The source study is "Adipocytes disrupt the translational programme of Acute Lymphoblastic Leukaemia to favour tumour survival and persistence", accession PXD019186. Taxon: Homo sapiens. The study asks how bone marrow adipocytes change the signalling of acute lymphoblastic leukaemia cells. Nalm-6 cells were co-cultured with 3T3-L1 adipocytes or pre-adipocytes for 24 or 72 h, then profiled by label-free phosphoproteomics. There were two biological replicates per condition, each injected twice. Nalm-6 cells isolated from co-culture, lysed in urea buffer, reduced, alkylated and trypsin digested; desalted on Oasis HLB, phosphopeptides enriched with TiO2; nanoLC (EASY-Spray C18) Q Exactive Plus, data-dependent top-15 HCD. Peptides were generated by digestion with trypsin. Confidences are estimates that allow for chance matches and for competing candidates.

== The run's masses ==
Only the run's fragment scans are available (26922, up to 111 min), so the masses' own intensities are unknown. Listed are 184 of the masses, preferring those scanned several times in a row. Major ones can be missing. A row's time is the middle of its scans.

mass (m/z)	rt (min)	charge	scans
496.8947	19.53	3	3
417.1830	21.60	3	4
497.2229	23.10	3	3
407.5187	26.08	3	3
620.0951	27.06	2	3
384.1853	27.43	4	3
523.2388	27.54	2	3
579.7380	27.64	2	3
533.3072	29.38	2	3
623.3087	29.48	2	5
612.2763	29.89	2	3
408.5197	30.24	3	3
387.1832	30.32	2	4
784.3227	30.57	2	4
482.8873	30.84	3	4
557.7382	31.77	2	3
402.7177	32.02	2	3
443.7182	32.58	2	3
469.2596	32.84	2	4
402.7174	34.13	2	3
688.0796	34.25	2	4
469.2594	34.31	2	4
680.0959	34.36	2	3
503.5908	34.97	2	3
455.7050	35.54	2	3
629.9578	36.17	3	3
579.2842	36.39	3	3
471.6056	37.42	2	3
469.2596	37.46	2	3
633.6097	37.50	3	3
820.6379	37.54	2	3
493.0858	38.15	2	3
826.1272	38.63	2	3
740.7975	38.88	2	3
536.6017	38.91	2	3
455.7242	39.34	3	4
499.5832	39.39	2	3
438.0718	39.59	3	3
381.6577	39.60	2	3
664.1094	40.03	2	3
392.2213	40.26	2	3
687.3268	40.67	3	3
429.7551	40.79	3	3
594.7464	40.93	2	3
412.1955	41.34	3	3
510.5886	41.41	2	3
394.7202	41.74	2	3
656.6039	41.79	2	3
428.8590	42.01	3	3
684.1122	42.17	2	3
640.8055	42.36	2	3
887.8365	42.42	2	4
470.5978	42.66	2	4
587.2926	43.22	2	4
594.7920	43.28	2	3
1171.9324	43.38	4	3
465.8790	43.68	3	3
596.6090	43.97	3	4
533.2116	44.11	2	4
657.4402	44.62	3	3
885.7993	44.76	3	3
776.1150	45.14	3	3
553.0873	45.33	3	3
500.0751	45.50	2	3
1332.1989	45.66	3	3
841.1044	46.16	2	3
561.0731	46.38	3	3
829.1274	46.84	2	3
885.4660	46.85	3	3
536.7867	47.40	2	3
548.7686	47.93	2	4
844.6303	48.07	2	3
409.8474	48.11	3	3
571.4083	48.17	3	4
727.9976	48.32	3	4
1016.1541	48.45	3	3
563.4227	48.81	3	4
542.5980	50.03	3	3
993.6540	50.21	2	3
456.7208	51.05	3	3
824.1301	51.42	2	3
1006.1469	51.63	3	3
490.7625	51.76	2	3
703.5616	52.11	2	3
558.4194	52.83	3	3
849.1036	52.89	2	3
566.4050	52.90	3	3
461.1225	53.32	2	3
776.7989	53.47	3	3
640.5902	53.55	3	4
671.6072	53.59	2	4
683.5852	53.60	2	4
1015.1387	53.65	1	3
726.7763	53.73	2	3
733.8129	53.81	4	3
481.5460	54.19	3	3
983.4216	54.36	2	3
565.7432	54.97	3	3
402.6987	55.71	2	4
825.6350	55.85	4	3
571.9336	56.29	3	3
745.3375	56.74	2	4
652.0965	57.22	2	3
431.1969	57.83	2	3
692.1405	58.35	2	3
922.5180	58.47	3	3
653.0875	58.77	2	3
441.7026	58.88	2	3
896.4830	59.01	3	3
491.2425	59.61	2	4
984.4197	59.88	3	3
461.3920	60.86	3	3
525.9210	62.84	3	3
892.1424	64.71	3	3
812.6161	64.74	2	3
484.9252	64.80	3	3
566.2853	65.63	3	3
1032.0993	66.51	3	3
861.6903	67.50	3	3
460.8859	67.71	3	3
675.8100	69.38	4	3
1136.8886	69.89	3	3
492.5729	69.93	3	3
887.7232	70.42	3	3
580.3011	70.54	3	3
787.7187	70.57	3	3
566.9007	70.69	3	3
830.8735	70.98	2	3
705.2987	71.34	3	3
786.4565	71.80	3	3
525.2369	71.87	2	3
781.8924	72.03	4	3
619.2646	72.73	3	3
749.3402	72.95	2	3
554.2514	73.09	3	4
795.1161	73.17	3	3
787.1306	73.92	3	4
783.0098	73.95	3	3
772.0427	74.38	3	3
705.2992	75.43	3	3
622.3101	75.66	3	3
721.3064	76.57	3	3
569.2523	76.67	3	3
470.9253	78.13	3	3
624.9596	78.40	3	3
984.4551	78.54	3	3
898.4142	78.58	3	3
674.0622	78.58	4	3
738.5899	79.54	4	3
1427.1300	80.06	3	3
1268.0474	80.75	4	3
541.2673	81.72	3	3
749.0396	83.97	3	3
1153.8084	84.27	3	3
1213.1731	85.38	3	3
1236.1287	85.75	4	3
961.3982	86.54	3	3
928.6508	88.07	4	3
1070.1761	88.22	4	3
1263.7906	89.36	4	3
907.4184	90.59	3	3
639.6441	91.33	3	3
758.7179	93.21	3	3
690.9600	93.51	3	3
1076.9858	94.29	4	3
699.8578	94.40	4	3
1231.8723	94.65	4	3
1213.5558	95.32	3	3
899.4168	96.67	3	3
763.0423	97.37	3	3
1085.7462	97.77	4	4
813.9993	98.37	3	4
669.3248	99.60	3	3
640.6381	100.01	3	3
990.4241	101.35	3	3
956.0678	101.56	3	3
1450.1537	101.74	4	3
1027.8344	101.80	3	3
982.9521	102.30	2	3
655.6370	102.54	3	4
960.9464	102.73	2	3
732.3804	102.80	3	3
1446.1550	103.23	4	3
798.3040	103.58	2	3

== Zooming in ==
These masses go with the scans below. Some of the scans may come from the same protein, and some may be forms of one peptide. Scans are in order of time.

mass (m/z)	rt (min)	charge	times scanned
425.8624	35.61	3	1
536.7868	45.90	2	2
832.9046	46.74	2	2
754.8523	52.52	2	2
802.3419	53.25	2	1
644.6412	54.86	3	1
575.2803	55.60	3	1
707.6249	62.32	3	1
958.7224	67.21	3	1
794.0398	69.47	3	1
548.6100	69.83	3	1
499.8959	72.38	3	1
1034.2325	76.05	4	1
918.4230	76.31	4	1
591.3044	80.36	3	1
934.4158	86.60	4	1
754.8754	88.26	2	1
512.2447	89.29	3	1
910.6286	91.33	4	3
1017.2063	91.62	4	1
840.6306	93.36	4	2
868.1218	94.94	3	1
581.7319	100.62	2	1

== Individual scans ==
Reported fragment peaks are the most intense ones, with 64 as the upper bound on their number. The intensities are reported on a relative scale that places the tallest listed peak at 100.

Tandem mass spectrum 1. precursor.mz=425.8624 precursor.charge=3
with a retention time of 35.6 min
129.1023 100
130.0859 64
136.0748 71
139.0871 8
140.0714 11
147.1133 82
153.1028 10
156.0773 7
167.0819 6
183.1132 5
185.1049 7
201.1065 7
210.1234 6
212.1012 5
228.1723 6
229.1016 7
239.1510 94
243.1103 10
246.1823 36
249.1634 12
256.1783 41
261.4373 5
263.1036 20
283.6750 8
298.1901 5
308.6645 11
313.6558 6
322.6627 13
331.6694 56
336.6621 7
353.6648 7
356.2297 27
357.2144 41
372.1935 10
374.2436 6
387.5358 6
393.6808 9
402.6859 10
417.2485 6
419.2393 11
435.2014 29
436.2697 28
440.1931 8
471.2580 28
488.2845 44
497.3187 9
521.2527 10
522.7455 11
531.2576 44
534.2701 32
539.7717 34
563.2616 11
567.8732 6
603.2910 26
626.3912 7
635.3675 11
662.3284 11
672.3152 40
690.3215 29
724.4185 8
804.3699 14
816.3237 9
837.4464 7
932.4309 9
Annotated peaks:
| m/z | ion |
|---|---|
| 147.1133 | y1+ +K |
| 246.1823 | y2+ +V |
| 374.2436 | y3+ +Q |
| 488.2845 | y4+ +N |
| 256.1783 | b2+ +VR |
| 419.2393 | b3+ +Y |
| 210.1234 | b3++ |
| 534.2701 | b4+ +D |
| 129.1023 | y1-H2O+ |
| 130.0859 | y1-NH3+ |
| 228.1723 | y2-H2O+ |
| 356.2297 | y3-H2O+ |
| 357.2144 | y3-NH3+ |
| 471.2580 | y4-NH3+ |
| 539.7717 | y9-H3PO4++ |
| 239.1510 | b2-NH3+ |
| 603.2910 | b5-H3PO4+ |
| 690.3215 | b6-H3PO4+ |
| 804.3699 | b7-H3PO4+ |
| 402.6859 | b7-H3PO4++ |
| 932.4309 | b8-H3PO4+ |
| 243.1103 | internal-NQ |
| 435.2014 | internal-RYD |
| 136.0748 | Imm-Y |
Assignment: VRYDS[Phospho]SNQVK (probable) or VRYDSS[Phospho]NQVK (unlikely)
The fragments leave the site open.
Protein: Methyl-CpG-binding domain protein 3 (MBD3, O95983)

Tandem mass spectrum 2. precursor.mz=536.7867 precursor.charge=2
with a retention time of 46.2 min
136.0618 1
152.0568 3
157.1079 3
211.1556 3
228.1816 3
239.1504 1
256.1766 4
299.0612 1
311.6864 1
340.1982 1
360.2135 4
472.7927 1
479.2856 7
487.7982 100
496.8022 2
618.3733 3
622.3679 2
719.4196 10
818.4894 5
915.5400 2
Annotated peaks:
| m/z | ion |
|---|---|
| 256.1766 | b2+ +RV |
| 618.3733 | b6+ |
| 157.1079 | y1-H2O+ |
| 622.3679 | y6-H3PO4+ |
| 311.6864 | y6-H3PO4++ |
| 719.4196 | y7-H3PO4+ |
| 360.2135 | y7-H3PO4++ |
| 818.4894 | y8-H3PO4+ |
| 239.1504 | b2-NH3+ |
| 228.1816 | a2+ |
| 487.7982 | parent-H3PO4++ |
Assignment: RVPPPALS[Phospho]R (confident)
Protein: Eukaryotic translation initiation factor 3 subunit A (EIF3A, Q14152)

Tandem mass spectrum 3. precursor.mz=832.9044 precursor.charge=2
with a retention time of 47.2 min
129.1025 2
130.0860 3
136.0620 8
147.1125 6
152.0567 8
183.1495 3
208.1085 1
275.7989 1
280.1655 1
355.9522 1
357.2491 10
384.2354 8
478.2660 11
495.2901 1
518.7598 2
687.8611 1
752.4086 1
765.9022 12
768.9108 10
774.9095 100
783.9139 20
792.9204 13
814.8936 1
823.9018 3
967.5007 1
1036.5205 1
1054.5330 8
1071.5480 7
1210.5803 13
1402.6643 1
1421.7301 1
Annotated peaks:
| m/z | ion |
|---|---|
| 147.1125 | y1+ +K |
| 357.2491 | y3+ +PI |
| 384.2354 | b3+ +RIN |
| 752.4086 | b7+ |
| 967.5007 | b10+ +GGT |
| 1054.5330 | b11+ +S |
| 129.1025 | y1-H2O+ |
| 130.0860 | y1-NH3+ |
| 1036.5205 | b11-H2O+ |
| 518.7598 | b11-H2O++ |
| 1210.5803 | b13-H3PO4+ |
| 783.9139 | parent-H3PO4++ |
| 823.9018 | parent-H2O++ |
Assignment: RINPPSSGGTSSS[Phospho]PIK (likely) or RINPPSSGGTSS[Phospho]SPIK (unlikely)
The fragments leave the site open.
Protein: POU domain, class 2, transcription factor 1 (POU2F1, P14859)

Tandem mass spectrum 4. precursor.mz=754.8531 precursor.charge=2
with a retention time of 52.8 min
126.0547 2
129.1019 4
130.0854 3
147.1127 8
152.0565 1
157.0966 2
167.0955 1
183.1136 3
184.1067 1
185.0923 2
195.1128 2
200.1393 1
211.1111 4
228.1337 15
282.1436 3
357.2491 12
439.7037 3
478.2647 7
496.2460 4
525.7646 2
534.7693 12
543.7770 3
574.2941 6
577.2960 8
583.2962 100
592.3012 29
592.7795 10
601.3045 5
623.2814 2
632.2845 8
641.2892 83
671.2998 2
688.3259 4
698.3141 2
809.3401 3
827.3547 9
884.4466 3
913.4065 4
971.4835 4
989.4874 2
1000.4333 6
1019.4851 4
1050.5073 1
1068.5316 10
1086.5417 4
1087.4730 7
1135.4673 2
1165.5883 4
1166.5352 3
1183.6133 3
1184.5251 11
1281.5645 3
Annotated peaks:
| m/z | ion |
|---|---|
| 147.1127 | y1+ +K |
| 357.2491 | y3+ +PI |
| 698.3141 | y6+ +SSS[Phospho] |
| 913.4065 | y9+ +GGT |
| 1000.4333 | y10+ +S |
| 1087.4730 | y11+ +S |
| 1184.5251 | y12+ +P |
| 1281.5645 | y13+ +P |
| 641.2892 | y13++ |
| 228.1337 | b2+ +IN |
| 129.1019 | y1-H2O+ |
| 130.0854 | y1-NH3+ |
| 989.4874 | y11-H3PO4+ |
| 1086.5417 | y12-H3PO4+ |
| 543.7770 | y12-H3PO4++ |
| 1183.6133 | y13-H3PO4+ |
| 592.3012 | y13-H3PO4++ |
| 632.2845 | y13-H2O++ |
| 211.1111 | b2-NH3+ |
| 200.1393 | a2+ |
| 157.0966 | internal-PS-CO |
| 185.0923 | internal-PS |
| 195.1128 | internal-PP |
| 282.1436 | internal-PPS |
Assignment: INPPSSGGTSSS[Phospho]PIK (likely) or INPPSSGGTS[Phospho]SSPIK (unlikely) or INPPSSGGTSS[Phospho]SPIK (unlikely)
The fragments leave the site open.
Protein: POU domain, class 2, transcription factor 1 (POU2F1, P14859)

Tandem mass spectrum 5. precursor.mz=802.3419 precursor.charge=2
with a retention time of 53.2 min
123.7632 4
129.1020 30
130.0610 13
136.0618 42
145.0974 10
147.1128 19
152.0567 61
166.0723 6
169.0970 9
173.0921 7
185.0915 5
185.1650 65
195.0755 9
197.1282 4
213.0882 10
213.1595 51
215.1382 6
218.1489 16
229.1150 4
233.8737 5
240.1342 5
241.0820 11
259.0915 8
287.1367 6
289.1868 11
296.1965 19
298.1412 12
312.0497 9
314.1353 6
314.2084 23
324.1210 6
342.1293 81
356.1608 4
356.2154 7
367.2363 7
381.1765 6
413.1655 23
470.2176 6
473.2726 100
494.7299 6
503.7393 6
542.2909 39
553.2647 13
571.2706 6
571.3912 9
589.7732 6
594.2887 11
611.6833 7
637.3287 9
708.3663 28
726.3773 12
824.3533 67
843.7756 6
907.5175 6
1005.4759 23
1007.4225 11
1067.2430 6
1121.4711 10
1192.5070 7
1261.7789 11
Annotated peaks:
| m/z | ion |
|---|---|
| 147.1128 | y1+ +K |
| 218.1489 | y2+ +A |
| 289.1868 | y3+ +A |
| 473.2726 | y5+ +PS |
| 824.3533 | y8+ +PSS[Phospho] |
| 213.1595 | b2+ +VL |
| 314.2084 | b3+ +T |
| 129.1020 | y1-H2O+ |
| 542.2909 | y6-H3PO4+ |
| 726.3773 | y8-H3PO4+ |
| 1007.4225 | y10-H3PO4+ |
| 1121.4711 | y11-H3PO4+ |
| 1192.5070 | y12-H3PO4+ |
| 296.1965 | b3-H2O+ |
| 367.2363 | b4-H2O+ |
| 185.1650 | a2+ |
| 145.0974 | internal-TA-CO |
| 173.0921 | internal-TA |
| 185.0915 | internal-PS |
| 197.1282 | internal-LT-H2O |
| 215.1382 | internal-LT |
| 287.1367 | internal-TAN |
Assignment: VLTANS[Phospho]NPSS[Phospho]PSAAK (probable)
Protein: MRG/MORF4L-binding protein (MRGBP, Q9NV56)

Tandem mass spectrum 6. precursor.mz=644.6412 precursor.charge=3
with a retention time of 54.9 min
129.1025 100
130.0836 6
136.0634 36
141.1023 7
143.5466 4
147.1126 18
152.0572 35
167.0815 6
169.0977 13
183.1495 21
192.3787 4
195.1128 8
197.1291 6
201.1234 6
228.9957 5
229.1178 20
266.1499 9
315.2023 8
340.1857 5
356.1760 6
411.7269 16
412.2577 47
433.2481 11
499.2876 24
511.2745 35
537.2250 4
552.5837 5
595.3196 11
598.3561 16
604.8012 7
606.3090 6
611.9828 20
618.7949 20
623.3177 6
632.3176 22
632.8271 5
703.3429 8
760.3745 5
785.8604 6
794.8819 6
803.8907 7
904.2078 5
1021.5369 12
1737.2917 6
Annotated peaks:
| m/z | ion |
|---|---|
| 147.1126 | y1+ +K |
| 315.2023 | y3+ +PA |
| 412.2577 | y4+ +P |
| 499.2876 | y5+ +S |
| 598.3561 | y6+ +V |
| 411.7269 | y8++ +SH |
| 129.1025 | y1-H2O+ |
| 201.1234 | y2-NH3+ |
| 632.3176 | y13-H3PO4++ |
| 803.8907 | y16-H3PO4++ |
| 340.1857 | b3-NH3+ |
| 618.7949 | b12-H3PO4++ |
| 760.3745 | b15-H3PO4++ |
| 611.9828 | parent-H3PO4+++ |
| 266.1499 | internal-PPA |
Assignment: KVEVDGSLS[Phospho]DSHVSPPAK (possible) or KVEVDGS[Phospho]LSDSHVSPPAK (possible)
The fragments leave the site open.
Protein: ATPase family AAA domain-containing protein 2B (ATAD2B, Q9ULI0)

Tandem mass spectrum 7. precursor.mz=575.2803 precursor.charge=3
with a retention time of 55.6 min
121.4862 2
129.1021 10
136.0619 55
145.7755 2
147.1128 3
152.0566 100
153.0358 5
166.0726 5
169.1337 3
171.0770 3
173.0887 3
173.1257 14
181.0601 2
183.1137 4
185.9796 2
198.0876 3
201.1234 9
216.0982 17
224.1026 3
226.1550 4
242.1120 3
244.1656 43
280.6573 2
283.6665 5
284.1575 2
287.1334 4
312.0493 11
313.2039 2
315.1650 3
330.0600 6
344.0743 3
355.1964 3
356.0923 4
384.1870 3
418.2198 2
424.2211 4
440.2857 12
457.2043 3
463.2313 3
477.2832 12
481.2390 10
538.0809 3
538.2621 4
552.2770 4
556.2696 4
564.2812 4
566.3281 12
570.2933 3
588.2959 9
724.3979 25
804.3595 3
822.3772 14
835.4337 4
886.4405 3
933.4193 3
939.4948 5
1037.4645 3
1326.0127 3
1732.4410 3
Annotated peaks:
| m/z | ion |
|---|---|
| 147.1128 | y1+ +K |
| 244.1656 | y2+ +P |
| 440.2857 | y4+ +PV |
| 822.3772 | y8+ |
| 1037.4645 | y10+ +SQ |
| 201.1234 | b2+ +IS |
| 588.2959 | b6+ |
| 129.1021 | y1-H2O+ |
| 226.1550 | y2-H2O+ |
| 566.3281 | y6-H3PO4+ |
| 283.6665 | y6-H3PO4++ |
| 724.3979 | y8-H3PO4+ |
| 804.3595 | y8-H2O+ |
| 939.4948 | y10-H3PO4+ |
| 183.1137 | b2-H2O+ |
| 284.1575 | b3-H2O+ |
| 355.1964 | b4-H2O+ |
| 570.2933 | b6-H2O+ |
| 173.1257 | a2+ |
| 198.0876 | internal-GTG-H2O |
| 216.0982 | internal-GTG |
| 287.1334 | internal-ASQ |
| 315.1650 | internal-SQV |
Assignment: ISTASQVSQGTGS[Phospho]PVPK (confident)
Protein: YEATS domain-containing protein 2 (YEATS2, Q9ULM3)

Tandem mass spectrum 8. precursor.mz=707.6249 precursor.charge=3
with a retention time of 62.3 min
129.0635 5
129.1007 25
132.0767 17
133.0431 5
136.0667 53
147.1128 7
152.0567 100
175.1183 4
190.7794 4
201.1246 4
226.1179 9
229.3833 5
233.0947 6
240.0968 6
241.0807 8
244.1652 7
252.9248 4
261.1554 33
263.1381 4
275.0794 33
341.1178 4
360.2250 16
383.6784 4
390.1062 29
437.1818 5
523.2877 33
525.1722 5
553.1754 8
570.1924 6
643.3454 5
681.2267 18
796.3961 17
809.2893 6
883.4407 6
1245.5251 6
Annotated peaks:
| m/z | ion |
|---|---|
| 147.1128 | y1+ +K |
| 261.1554 | y2+ +N |
| 360.2250 | y3+ +V |
| 523.2877 | y4+ +Y |
| 796.3961 | y6+ +C[Carbamidomethyl]I |
| 883.4407 | y7+ +S |
| 275.0794 | b2+ +NC[Carbamidomethyl] |
| 390.1062 | b3+ +D |
| 553.1754 | b4+ +Y |
| 681.2267 | b5+ +Q |
| 809.2893 | b6+ +Q |
| 129.1007 | y1-H2O+ |
| 525.1722 | a4+ |
| 263.1381 | internal-YV |
| 437.1818 | internal-C[Carbamidomethyl]IY |
| 133.0431 | Imm-C(cam) |
Assignment: NC[Carbamidomethyl]DYQQEADNSC[Carbamidomethyl]IYVNK (confident)
Protein: DNA-directed RNA polymerase II subunit RPB9 (POLR2I, P36954)

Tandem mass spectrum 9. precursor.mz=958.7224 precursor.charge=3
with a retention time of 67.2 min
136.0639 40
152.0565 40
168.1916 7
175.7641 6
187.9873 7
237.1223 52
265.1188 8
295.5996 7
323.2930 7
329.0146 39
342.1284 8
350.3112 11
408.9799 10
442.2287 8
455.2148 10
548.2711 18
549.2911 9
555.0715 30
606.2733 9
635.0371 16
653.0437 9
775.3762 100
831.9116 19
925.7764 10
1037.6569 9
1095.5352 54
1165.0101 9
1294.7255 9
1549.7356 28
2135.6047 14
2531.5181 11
Annotated peaks:
| m/z | ion |
|---|---|
| 442.2287 | y7++ |
| 1095.5352 | y9+ +PD |
| 548.2711 | y9++ |
| 1549.7356 | y13+ |
| 775.3762 | y13++ |
| 831.9116 | y14++ +I |
| 265.1188 | b2+ +TY |
| 237.1223 | a2+ |
| 342.1284 | internal-EDP |
| 455.2148 | internal-PLED |
Assignment: TYS[Phospho]DTDSC[Carbamidomethyl]SDIPLEDPDRPVHC[Carbamidomethyl]SK (unlikely) or TYSDTDS[Phospho]C[Carbamidomethyl]SDIPLEDPDRPVHC[Carbamidomethyl]SK (unlikely) or TYSDTDSC[Carbamidomethyl]S[Phospho]DIPLEDPDRPVHC[Carbamidomethyl]SK (unlikely) or TYSDT[Phospho]DSC[Carbamidomethyl]SDIPLEDPDRPVHC[Carbamidomethyl]SK (unlikely)
The fragments leave the site open.
Protein: Pleckstrin homology domain-containing family A member 3 (PLEKHA3, Q9HB20), if the peptide is right

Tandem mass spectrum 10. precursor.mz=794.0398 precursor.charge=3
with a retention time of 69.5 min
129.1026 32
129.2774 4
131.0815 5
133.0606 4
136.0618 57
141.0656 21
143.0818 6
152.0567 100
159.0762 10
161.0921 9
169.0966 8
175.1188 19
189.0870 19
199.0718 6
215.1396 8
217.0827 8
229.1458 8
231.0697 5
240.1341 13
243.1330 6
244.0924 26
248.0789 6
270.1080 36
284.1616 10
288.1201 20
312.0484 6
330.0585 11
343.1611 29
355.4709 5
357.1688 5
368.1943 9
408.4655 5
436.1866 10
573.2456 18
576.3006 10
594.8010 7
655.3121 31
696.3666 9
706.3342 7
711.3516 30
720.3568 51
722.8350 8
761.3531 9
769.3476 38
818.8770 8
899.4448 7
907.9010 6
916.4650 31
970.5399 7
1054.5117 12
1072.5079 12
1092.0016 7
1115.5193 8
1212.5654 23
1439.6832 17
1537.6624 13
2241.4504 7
Annotated peaks:
| m/z | ion |
|---|---|
| 175.1188 | y1+ +R |
| 706.3342 | y5+ |
| 916.4650 | y7+ +PI |
| 1537.6624 | y13+ |
| 769.3476 | y13++ |
| 818.8770 | y14++ +V |
| 159.0762 | b2+ +AS |
| 288.1201 | b3+ +E |
| 899.4448 | y7-NH3+ |
| 1072.5079 | y9-H3PO4+ |
| 1439.6832 | y13-H3PO4+ |
| 720.3568 | y13-H3PO4++ |
| 141.0656 | b2-H2O+ |
| 270.1080 | b3-H2O+ |
| 131.0815 | a2+ |
| 240.1341 | internal-PAA |
| 343.1611 | internal-DQV |
| 368.1943 | internal-PAAQ |
Assignment: ASEIDQVVPAAQSS[Phospho]PINC[Carbamidomethyl]EKR selected as M+1 (likely) or ASEIDQVVPAAQS[Phospho]SPINC[Carbamidomethyl]EKR selected as M+1 (unlikely)
The fragments leave the site open.
Protein: Ubiquitin carboxyl-terminal hydrolase 1 (USP1, O94782)

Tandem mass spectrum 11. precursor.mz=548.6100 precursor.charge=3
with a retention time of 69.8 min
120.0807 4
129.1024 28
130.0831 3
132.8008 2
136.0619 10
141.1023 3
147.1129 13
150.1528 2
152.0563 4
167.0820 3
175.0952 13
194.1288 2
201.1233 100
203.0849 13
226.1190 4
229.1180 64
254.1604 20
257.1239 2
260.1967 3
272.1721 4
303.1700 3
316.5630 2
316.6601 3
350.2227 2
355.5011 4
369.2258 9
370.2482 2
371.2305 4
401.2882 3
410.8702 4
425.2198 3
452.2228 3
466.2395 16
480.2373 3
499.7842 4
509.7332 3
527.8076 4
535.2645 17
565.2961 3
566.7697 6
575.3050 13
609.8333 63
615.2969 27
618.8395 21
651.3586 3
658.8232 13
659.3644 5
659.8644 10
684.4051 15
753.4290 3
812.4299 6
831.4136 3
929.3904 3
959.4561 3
Annotated peaks:
| m/z | ion |
|---|---|
| 147.1129 | y1+ +K |
| 260.1967 | y2+ +L |
| 684.4051 | y6+ |
| 658.8232 | y11++ |
| 229.1180 | b2+ +DL |
| 129.1024 | y1-H2O+ |
| 370.2482 | y3-H2O+ |
| 371.2305 | y3-NH3+ |
| 753.4290 | y7-H3PO4+ |
| 609.8333 | y11-H3PO4++ |
| 659.3644 | y12-H3PO4++ |
| 201.1233 | a2+ |
| 254.1604 | internal-PR |
| 257.1239 | internal-QQ |
| 466.2395 | internal-PRPD |
Assignment: DLVPRPDS[Phospho]PAQQLK (probable)
Protein: Iroquois-class homeodomain protein IRX-1 (IRX1, P78414)

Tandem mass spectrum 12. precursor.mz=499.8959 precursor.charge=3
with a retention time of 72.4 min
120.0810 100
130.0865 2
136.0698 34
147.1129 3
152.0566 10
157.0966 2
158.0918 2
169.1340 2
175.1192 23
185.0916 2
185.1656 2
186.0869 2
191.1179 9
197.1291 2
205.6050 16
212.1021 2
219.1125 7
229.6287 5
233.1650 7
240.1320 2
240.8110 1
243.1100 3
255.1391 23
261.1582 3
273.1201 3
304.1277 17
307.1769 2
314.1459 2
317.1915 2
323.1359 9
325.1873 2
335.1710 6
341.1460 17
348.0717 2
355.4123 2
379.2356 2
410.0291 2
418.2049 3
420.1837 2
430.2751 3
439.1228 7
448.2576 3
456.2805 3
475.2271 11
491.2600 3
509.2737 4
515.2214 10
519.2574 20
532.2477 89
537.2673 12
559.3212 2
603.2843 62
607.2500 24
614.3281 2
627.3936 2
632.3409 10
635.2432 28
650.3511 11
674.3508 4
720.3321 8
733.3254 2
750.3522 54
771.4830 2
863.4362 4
Annotated peaks:
| m/z | ion |
|---|---|
| 175.1192 | y1+ +R |
| 418.2049 | y3+ +QD |
| 475.2271 | y4+ +G |
| 532.2477 | y5+ +G |
| 603.2843 | y6+ +A |
| 750.3522 | y7+ +F |
| 863.4362 | y8+ +I |
| 185.0916 | b2+ +PS |
| 439.1228 | b4+ +SS[Phospho] |
| 635.2432 | b6+ +PV |
| 158.0918 | y1-NH3+ |
| 273.1201 | y2-NH3+ |
| 515.2214 | y5-NH3+ |
| 733.3254 | y7-NH3+ |
| 341.1460 | b4-H3PO4+ |
| 537.2673 | b6-H3PO4+ |
| 650.3511 | b7-H3PO4+ |
| 157.0966 | a2+ |
| 607.2500 | a6+ |
| 169.1340 | internal-PV-CO |
| 186.0869 | internal-GQ |
| 191.1179 | internal-FA-CO |
| 197.1291 | internal-PV |
| 219.1125 | internal-FA |
| 233.1650 | internal-IF-CO |
| 243.1100 | internal-GGQ |
| 261.1582 | internal-IF |
| 314.1459 | internal-AGGQ |
| 120.0810 | Imm-F |
Assignment: PSSS[Phospho]PVIFAGGQDR (possible) or PSS[Phospho]SPVIFAGGQDR (unlikely)
The fragments leave the site open.
Protein: Poly(rC)-binding protein 2 (PCBP2, Q15366)

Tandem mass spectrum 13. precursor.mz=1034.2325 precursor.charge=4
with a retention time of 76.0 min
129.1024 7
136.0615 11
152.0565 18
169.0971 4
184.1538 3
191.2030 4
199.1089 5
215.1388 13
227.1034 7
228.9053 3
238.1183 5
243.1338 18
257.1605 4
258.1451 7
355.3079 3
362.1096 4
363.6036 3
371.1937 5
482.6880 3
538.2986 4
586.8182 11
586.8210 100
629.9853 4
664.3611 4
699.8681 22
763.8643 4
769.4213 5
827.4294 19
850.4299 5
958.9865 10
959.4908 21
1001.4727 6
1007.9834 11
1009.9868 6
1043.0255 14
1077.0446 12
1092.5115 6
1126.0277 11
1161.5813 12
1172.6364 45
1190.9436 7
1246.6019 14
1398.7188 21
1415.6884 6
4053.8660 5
Annotated peaks:
| m/z | ion |
|---|---|
| 664.3611 | y5+ |
| 850.4299 | y7+ +AD |
| 538.2986 | y9++ +PK |
| 1172.6364 | y10+ +P |
| 586.8182 | y10++ |
| 1398.7188 | y12+ +PE |
| 699.8681 | y12++ |
| 827.4294 | y15++ +PSA |
| 1007.9834 | y18++ +PPS[Phospho] |
| 1001.4727 | y28+++ |
| 243.1338 | b2+ +LE |
| 371.1937 | b3+ +Q |
| 129.1024 | y1-H2O+ |
| 257.1605 | y2-H2O+ |
| 258.1451 | y2-NH3+ |
| 958.9865 | y18-H3PO4++ |
| 1246.6019 | y24-NH3++ |
| 215.1388 | a2+ |
| 169.0971 | internal-AP |
| 199.1089 | internal-PT |
| 227.1034 | internal-PE |
| 362.1096 | internal-PPS[Phospho] |
| 959.4908 | y18-H3PO4++ isotope |
Assignment: LEQPEEDKYS[Phospho]KPTAPAPSAPPS[Phospho]PSAPEPPKADLFEQK (unlikely) or LEQPEEDKYSKPT[Phospho]APAPSAPPS[Phospho]PSAPEPPKADLFEQK (unlikely) or LEQPEEDKYSKPTAPAPS[Phospho]APPS[Phospho]PSAPEPPKADLFEQK (unlikely) or LEQPEEDKY[Phospho]SKPTAPAPSAPPS[Phospho]PSAPEPPKADLFEQK (unlikely)
The fragments leave the site open.
Protein: Protein AF-17 (MLLT6, P55198)

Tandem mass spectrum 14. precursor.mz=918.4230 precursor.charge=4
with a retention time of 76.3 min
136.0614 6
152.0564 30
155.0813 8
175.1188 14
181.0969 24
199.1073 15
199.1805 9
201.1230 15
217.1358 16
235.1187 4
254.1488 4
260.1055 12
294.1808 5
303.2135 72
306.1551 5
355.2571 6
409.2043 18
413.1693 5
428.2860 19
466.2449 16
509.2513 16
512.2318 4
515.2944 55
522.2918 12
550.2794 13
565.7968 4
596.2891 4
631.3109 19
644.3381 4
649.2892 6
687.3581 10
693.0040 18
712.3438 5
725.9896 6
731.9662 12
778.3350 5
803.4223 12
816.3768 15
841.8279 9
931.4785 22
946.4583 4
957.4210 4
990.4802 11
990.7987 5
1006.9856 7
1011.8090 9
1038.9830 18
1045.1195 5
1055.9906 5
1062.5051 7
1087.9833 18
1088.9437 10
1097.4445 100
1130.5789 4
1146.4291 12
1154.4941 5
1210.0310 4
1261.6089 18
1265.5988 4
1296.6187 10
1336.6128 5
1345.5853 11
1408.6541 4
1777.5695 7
Annotated peaks:
| m/z | ion |
|---|---|
| 175.1188 | y1+ +R |
| 303.2135 | y2+ +K |
| 644.3381 | y5+ +PED |
| 1087.9833 | y18++ |
| 1210.0310 | y20++ +DE |
| 1345.5853 | y23++ +PSS |
| 990.4802 | y17-H3PO4++ |
| 1038.9830 | y18-H3PO4++ |
| 1055.9906 | y18-CH4SO++ |
| 409.2043 | b4-H2O+ |
| 522.2918 | b5-H2O+ |
| 201.1230 | a2+ |
| 254.1488 | internal-PGV |
| 466.2449 | internal-QSHL |
Assignment: DLPTIPGVTSPSSDEPPM[Oxidation]EASQSHLRNS[Phospho]PEDKR (possible) or DLPTIPGVTSPSSDEPPM[Oxidation]EASQS[Phospho]HLRNSPEDKR (unlikely) or DLPTIPGVTSPSSDEPPM[Oxidation]EAS[Phospho]QSHLRNSPEDKR (unlikely)
The fragments leave the site open.
Protein: Eukaryotic translation initiation factor 4E-binding protein 1 (EIF4EBP1, Q13541), if the peptide is right

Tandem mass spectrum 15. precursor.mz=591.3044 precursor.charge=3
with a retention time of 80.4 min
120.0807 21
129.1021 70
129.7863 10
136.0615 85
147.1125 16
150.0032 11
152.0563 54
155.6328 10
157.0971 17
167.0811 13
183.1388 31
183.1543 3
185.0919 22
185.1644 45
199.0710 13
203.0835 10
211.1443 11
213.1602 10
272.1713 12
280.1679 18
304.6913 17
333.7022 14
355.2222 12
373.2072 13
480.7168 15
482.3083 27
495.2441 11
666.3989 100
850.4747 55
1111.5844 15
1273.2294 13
Annotated peaks:
| m/z | ion |
|---|---|
| 272.1713 | y2+ +PR |
| 482.3083 | y4+ +PL |
| 666.3989 | y6+ +PS |
| 333.7022 | y6++ |
| 850.4747 | y8+ +PS |
| 213.1602 | b2+ +IV |
| 185.1644 | a2+ |
Assignment: IVSGS[Phospho]PISTPSPSPLPR (possible) or IVSGSPIST[Phospho]PSPSPLPR (unlikely) or IVSGSPIS[Phospho]TPSPSPLPR (unlikely) or IVS[Phospho]GSPISTPSPSPLPR (unlikely)
The fragments leave the site open.
Protein: YEATS domain-containing protein 2 (YEATS2, Q9ULM3)

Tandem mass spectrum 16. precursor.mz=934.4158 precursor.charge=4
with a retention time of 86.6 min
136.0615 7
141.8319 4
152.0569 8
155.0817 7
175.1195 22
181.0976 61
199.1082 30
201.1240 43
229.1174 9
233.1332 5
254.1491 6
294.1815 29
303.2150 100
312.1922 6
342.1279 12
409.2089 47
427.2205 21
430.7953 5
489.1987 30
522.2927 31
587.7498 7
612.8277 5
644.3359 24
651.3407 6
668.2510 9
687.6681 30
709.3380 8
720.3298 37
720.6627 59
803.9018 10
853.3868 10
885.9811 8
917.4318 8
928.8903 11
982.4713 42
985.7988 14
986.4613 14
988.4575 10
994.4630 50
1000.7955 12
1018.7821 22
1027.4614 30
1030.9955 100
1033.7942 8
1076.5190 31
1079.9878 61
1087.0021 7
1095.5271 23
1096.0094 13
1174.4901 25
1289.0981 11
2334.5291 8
Annotated peaks:
| m/z | ion |
|---|---|
| 175.1195 | y1+ +R |
| 303.2150 | y2+ +K |
| 644.3359 | y5+ +PED |
| 917.4318 | y15++ |
| 1079.9878 | y18++ +PPM |
| 720.3298 | y18+++ |
| 229.1174 | b2+ +DL |
| 427.2205 | b4+ +PT |
| 803.9018 | y14-H3PO4++ |
| 982.4713 | y17-H3PO4++ |
| 1030.9955 | y18-H3PO4++ |
| 1095.5271 | y19-H3PO4++ |
| 409.2089 | b4-H2O+ |
| 522.2927 | b5-H2O+ |
| 201.1240 | a2+ |
| 155.0817 | internal-PG |
| 181.0976 | internal-PT-H2O |
| 199.1082 | internal-PT |
| 254.1491 | internal-PGV |
| 294.1815 | internal-LPT-H2O |
| 312.1922 | internal-LPT |
| 342.1279 | internal-DEP |
| 720.6627 | y18+++ isotope |
Assignment: DLPTIPGVTS[Phospho]PSSDEPPMEASQSHLRNS[Phospho]PEDKR (unlikely) or DLPTIPGVTS[Phospho]PSSDEPPMEAS[Phospho]QSHLRNSPEDKR (unlikely) or DLPTIPGVTS[Phospho]PSSDEPPMEASQS[Phospho]HLRNSPEDKR (unlikely) or DLPTIPGVTSPS[Phospho]SDEPPMEASQSHLRNS[Phospho]PEDKR (unlikely)
The fragments leave the site open.
Protein: Eukaryotic translation initiation factor 4E-binding protein 1 (EIF4EBP1, Q13541), if the peptide is right

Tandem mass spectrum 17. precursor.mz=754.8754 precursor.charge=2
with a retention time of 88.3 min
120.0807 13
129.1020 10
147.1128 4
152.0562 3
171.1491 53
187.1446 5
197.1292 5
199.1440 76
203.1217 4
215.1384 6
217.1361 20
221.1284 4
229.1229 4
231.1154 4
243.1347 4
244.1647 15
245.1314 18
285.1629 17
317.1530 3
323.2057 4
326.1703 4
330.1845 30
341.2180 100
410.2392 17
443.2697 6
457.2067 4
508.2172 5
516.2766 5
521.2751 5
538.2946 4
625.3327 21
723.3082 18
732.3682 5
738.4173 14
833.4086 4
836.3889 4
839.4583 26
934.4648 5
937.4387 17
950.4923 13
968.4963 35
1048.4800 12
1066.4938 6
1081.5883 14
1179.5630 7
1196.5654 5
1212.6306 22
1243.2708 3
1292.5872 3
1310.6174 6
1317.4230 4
Annotated peaks:
| m/z | ion |
|---|---|
| 147.1128 | y1+ +K |
| 244.1647 | y2+ +P |
| 341.2180 | y3+ +P |
| 508.2172 | y4+ +S[Phospho] |
| 723.3082 | y6+ +SQ |
| 836.3889 | y7+ +L |
| 937.4387 | y8+ +T |
| 1179.5630 | y10+ +LE |
| 1310.6174 | y11+ +M |
| 199.1440 | b2+ +VV |
| 330.1845 | b3+ +M |
| 443.2697 | b4+ +L |
| 129.1020 | y1-H2O+ |
| 323.2057 | y3-H2O+ |
| 410.2392 | y4-H3PO4+ |
| 538.2946 | y5-H3PO4+ |
| 625.3327 | y6-H3PO4+ |
| 738.4173 | y7-H3PO4+ |
| 839.4583 | y8-H3PO4+ |
| 968.4963 | y9-H3PO4+ |
| 1048.4800 | y9-H2O+ |
| 1081.5883 | y10-H3PO4+ |
| 1212.6306 | y11-H3PO4+ |
| 1292.5872 | y11-H2O+ |
| 171.1491 | a2+ |
| 187.1446 | internal-TL-CO |
| 197.1292 | internal-TL-H2O |
| 203.1217 | internal-VM-CO |
| 215.1384 | internal-TL |
| 217.1361 | internal-ML-CO |
| 231.1154 | internal-VM |
| 243.1347 | internal-LE |
| 245.1314 | internal-ML |
Assignment: VVMLETLSQS[Phospho]PPK (confident)
Protein: Poly(rC)-binding protein 2 (PCBP2, Q15366)

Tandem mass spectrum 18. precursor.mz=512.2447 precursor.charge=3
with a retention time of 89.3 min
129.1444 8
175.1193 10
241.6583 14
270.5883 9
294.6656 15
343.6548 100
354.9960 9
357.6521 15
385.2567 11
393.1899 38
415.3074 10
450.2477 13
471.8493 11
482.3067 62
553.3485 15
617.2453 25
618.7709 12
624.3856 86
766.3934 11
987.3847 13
Annotated peaks:
| m/z | ion |
|---|---|
| 175.1193 | y1+ +R |
| 385.2567 | y3+ +PL |
| 482.3067 | y4+ +P |
| 241.6583 | y4++ |
| 553.3485 | y5+ +A |
| 624.3856 | y6+ +A |
| 450.2477 | b4-H3PO4+ |
| 617.2453 | b5-H3PO4+ |
| 357.6521 | b6-H3PO4++ |
Assignment: [Gln->pyro-Glu]-QRS[Phospho]LS[Phospho]PVAAPPLR (confident)
Protein: Putative RNA-binding protein 15B (RBM15B, Q8NDT2)

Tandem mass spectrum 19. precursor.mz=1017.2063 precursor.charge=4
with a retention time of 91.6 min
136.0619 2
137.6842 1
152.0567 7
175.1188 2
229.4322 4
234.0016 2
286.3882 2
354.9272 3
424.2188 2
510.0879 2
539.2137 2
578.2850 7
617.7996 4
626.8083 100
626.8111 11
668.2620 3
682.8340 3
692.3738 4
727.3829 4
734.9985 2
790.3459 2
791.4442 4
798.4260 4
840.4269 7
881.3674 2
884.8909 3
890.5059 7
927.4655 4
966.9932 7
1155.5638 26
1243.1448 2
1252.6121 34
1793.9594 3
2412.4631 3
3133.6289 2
Annotated peaks:
| m/z | ion |
|---|---|
| 175.1188 | y1+ +R |
| 727.3829 | y6+ |
| 798.4260 | y7+ +A |
| 927.4655 | y8+ +E |
| 1155.5638 | y10+ +PM |
| 578.2850 | y10++ |
| 1252.6121 | y11+ +P |
| 626.8083 | y11++ |
| 617.7996 | y11-H2O++ |
| 790.3459 | b7-H3PO4+ |
| 840.4269 | b15-H3PO4++ |
| 966.9932 | b18-H3PO4++ |
Assignment: NS[Phospho]PVTKT[Phospho]PPRDLPTIPGVTS[Phospho]PSSDEPPMEASQSHLR (unlikely) or NS[Phospho]PVTKT[Phospho]PPRDLPTIPGVTSPSS[Phospho]DEPPMEASQSHLR (unlikely) or NS[Phospho]PVTKT[Phospho]PPRDLPTIPGVTSPS[Phospho]SDEPPMEASQSHLR (unlikely) or NS[Phospho]PVT[Phospho]KTPPRDLPTIPGVTS[Phospho]PSSDEPPMEASQSHLR (unlikely)
The fragments leave the site open.
Protein: Eukaryotic translation initiation factor 4E-binding protein 1 (EIF4EBP1, Q13541), if the peptide is right

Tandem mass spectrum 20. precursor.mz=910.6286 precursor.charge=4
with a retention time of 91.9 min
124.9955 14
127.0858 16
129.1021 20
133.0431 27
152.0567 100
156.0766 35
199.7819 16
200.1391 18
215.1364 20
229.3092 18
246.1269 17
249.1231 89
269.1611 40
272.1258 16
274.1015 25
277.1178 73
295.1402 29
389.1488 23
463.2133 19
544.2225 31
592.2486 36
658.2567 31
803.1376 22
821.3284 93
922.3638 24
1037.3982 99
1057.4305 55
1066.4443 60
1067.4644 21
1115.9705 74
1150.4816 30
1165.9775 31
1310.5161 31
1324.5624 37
Annotated peaks:
| m/z | ion |
|---|---|
| 156.0766 | y1+ +H |
| 269.1611 | y2+ +L |
| 544.2225 | y4+ +C[Carbamidomethyl]D |
| 658.2567 | y5+ +N |
| 821.3284 | y6+ +Y |
| 922.3638 | y7+ +T |
| 1037.3982 | y8+ +D |
| 1150.4816 | y9+ +L |
| 1310.5161 | y10+ +C[Carbamidomethyl] |
| 200.1391 | b2+ +AK |
| 592.2486 | b5+ +S[Phospho]PQ |
| 1115.9705 | b19++ |
| 1057.4305 | b18-H2O++ |
| 389.1488 | internal-C[Carbamidomethyl]LD |
| 133.0431 | Imm-C(cam) |
Assignment: AKS[Phospho]PQPPVEEEDEHFDDTVVC[Carbamidomethyl]LDTYNC[Carbamidomethyl]DLH (probable)
Protein: Heterogeneous nuclear ribonucleoprotein U (HNRNPU, Q00839)

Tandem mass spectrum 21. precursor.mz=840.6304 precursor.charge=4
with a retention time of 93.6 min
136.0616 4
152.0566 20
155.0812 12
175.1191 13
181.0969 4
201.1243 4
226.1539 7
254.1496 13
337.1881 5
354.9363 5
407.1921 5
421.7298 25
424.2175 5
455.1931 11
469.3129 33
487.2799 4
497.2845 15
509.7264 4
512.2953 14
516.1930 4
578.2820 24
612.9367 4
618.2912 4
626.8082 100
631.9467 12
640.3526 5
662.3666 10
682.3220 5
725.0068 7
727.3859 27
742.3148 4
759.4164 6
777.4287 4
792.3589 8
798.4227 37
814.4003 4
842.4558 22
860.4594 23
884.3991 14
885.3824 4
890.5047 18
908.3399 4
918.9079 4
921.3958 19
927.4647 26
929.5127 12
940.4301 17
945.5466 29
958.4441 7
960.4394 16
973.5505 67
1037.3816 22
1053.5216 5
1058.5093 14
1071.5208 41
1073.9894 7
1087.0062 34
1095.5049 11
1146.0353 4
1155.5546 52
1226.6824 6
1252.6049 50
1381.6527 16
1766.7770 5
Annotated peaks:
| m/z | ion |
|---|---|
| 175.1191 | y1+ +R |
| 512.2953 | y4+ +SHL |
| 640.3526 | y5+ +Q |
| 727.3859 | y6+ +S |
| 798.4227 | y7+ +A |
| 927.4647 | y8+ +E |
| 1058.5093 | y9+ +M |
| 1155.5546 | y10+ +P |
| 578.2820 | y10++ |
| 1252.6049 | y11+ +P |
| 626.8082 | y11++ |
| 1381.6527 | y12+ +E |
| 792.3589 | y14++ +SD |
| 884.3991 | y16++ +PS |
| 958.4441 | b8+ |
| 1071.5208 | b9+ +I |
| 618.2912 | y11-NH3++ |
| 682.3220 | y12-H2O++ |
| 918.9079 | y17-H3PO4++ |
| 181.0969 | b2-H3PO4+ |
| 662.3666 | b6-H3PO4+ |
| 759.4164 | b7-H3PO4+ |
| 860.4594 | b8-H3PO4+ |
| 940.4301 | b8-H2O+ |
| 973.5505 | b9-H3PO4+ |
| 1053.5216 | b9-H2O+ |
| 487.2799 | b9-H3PO4++ |
| 1226.6824 | b12-H3PO4+ |
| 155.0812 | internal-PG |
| 201.1243 | internal-VT |
| 254.1496 | internal-PGV |
| 455.1931 | internal-EPPM |
| 516.1930 | internal-PSSDE |
Assignment: T[Phospho]PPRDLPTIPGVTS[Phospho]PSSDEPPMEASQSHLR (probable)
Protein: Eukaryotic translation initiation factor 4E-binding protein 1 (EIF4EBP1, Q13541)

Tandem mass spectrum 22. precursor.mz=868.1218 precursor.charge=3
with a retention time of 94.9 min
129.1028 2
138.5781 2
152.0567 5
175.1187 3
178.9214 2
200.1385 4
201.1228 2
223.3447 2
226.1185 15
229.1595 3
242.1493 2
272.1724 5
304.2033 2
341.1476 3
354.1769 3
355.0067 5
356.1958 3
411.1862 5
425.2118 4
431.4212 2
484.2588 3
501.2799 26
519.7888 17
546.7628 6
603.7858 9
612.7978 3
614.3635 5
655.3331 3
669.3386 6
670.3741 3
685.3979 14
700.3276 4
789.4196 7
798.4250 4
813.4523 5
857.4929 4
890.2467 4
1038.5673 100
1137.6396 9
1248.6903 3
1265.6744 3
Annotated peaks:
| m/z | ion |
|---|---|
| 175.1187 | y1+ +R |
| 501.2799 | y4+ +PTQ |
| 614.3635 | y5+ +L |
| 685.3979 | y6+ +A |
| 813.4523 | y7+ +Q |
| 1038.5673 | y9+ +PQ |
| 519.7888 | y9++ |
| 1137.6396 | y10+ +V |
| 1265.6744 | y11+ +Q |
| 612.7978 | b11++ |
| 669.3386 | b12++ +I |
| 484.2588 | y4-NH3+ |
| 1248.6903 | y11-NH3+ |
| 670.3741 | b7-H3PO4+ |
| 798.4250 | b8-H3PO4+ |
| 546.7628 | b10-H2O++ |
| 603.7858 | b11-H2O++ |
| 226.1185 | internal-PQ |
| 242.1493 | internal-LQ |
| 354.1769 | internal-PQQ |
| 356.1958 | internal-NIQ |
| 425.2118 | internal-PQQA |
Assignment: PGHVS[Phospho]PLQLTNIQVPQQALPTQR (confident)
Protein: MHC class II regulatory factor RFX1 (RFX1, P22670)

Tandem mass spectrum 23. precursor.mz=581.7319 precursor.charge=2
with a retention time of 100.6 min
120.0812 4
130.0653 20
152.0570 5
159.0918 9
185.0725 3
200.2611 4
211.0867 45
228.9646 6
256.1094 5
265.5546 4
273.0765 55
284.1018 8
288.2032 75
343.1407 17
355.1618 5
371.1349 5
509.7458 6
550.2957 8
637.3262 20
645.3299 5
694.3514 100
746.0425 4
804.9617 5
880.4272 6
Annotated peaks:
| m/z | ion |
|---|---|
| 288.2032 | y2+ +LR |
| 550.2957 | y4+ +FD |
| 637.3262 | y5+ +S |
| 694.3514 | y6+ +G |
| 880.4272 | y7+ +W |
| 371.1349 | b3-H3PO4+ |
| 120.0812 | Imm-F |
| 159.0918 | Imm-W |
Assignment: DS[Phospho]WGSFDLR (confident)
Protein: FMR1-interacting protein NUFIP2 (NUFIP2, Q7Z417)

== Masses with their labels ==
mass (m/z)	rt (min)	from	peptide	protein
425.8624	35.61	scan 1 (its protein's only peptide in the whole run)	VRYDS[Phospho]SNQVK (site uncertain)	MBD3 (rests on one peptide)
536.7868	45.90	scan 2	RVPPPALS[Phospho]R	EIF3A
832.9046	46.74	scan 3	RINPPSSGGTSSS[Phospho]PIK (site uncertain)	POU2F1
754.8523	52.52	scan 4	INPPSSGGTSSS[Phospho]PIK (site uncertain)	POU2F1
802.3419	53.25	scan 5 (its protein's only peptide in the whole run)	VLTANS[Phospho]NPSS[Phospho]PSAAK	MRGBP (rests on one peptide)
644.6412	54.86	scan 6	KVEVDGSLS[Phospho]DSHVSPPAK (site uncertain)	ATAD2B
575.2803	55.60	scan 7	ISTASQVSQGTGS[Phospho]PVPK	YEATS2
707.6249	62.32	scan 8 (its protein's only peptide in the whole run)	NC[Carbamidomethyl]DYQQEADNSC[Carbamidomethyl]IYVNK	POLR2I (rests on one peptide)
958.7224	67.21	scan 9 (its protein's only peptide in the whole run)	TYS[Phospho]DTDSC[Carbamidomethyl]SDIPLEDPDRPVHC[Carbamidomethyl]SK (only a guess)	PLEKHA3, if the peptide is right (rests on one peptide)
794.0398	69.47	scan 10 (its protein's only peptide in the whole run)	ASEIDQVVPAAQSS[Phospho]PINC[Carbamidomethyl]EKR selected as M+1 (site uncertain)	USP1 (rests on one peptide)
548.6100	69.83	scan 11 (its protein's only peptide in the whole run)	DLVPRPDS[Phospho]PAQQLK	IRX1 (rests on one peptide)
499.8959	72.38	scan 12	PSSS[Phospho]PVIFAGGQDR (site uncertain)	PCBP2
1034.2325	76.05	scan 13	LEQPEEDKYS[Phospho]KPTAPAPSAPPS[Phospho]PSAPEPPKADLFEQK (site uncertain)	MLLT6
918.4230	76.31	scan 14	DLPTIPGVTSPSSDEPPM[Oxidation]EASQSHLRNS[Phospho]PEDKR (only a guess)	EIF4EBP1, if the peptide is right
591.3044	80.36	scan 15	IVSGS[Phospho]PISTPSPSPLPR (site uncertain)	YEATS2
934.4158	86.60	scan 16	DLPTIPGVTS[Phospho]PSSDEPPMEASQSHLRNS[Phospho]PEDKR (only a guess)	EIF4EBP1, if the peptide is right
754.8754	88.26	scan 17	VVMLETLSQS[Phospho]PPK	PCBP2
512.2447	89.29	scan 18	[Gln->pyro-Glu]-QRS[Phospho]LS[Phospho]PVAAPPLR	RBM15B
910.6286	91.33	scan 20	AKS[Phospho]PQPPVEEEDEHFDDTVVC[Carbamidomethyl]LDTYNC[Carbamidomethyl]DLH	HNRNPU
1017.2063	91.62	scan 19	NS[Phospho]PVTKT[Phospho]PPRDLPTIPGVTS[Phospho]PSSDEPPMEASQSHLR (only a guess)	EIF4EBP1, if the peptide is right
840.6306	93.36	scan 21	T[Phospho]PPRDLPTIPGVTS[Phospho]PSSDEPPMEASQSHLR	EIF4EBP1
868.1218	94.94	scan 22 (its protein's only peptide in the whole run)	PGHVS[Phospho]PLQLTNIQVPQQALPTQR	RFX1 (rests on one peptide)
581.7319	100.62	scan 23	DS[Phospho]WGSFDLR	NUFIP2

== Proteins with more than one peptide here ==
- Scans 3 and 4: 2 peptides of POU domain, class 2, transcription factor 1 (POU2F1, P14859). These scans cover residues 436-451 of its 743 residues.
- Scans 7 and 15: 2 peptides of YEATS domain-containing protein 2 (YEATS2, Q9ULM3). These scans cover residues 461-477 and 524-540 of its 1422 residues.
- Scans 12 and 17: 2 peptides of Poly(rC)-binding protein 2 (PCBP2, Q15366). These scans cover residues 164-176 and 186-199 of its 365 residues.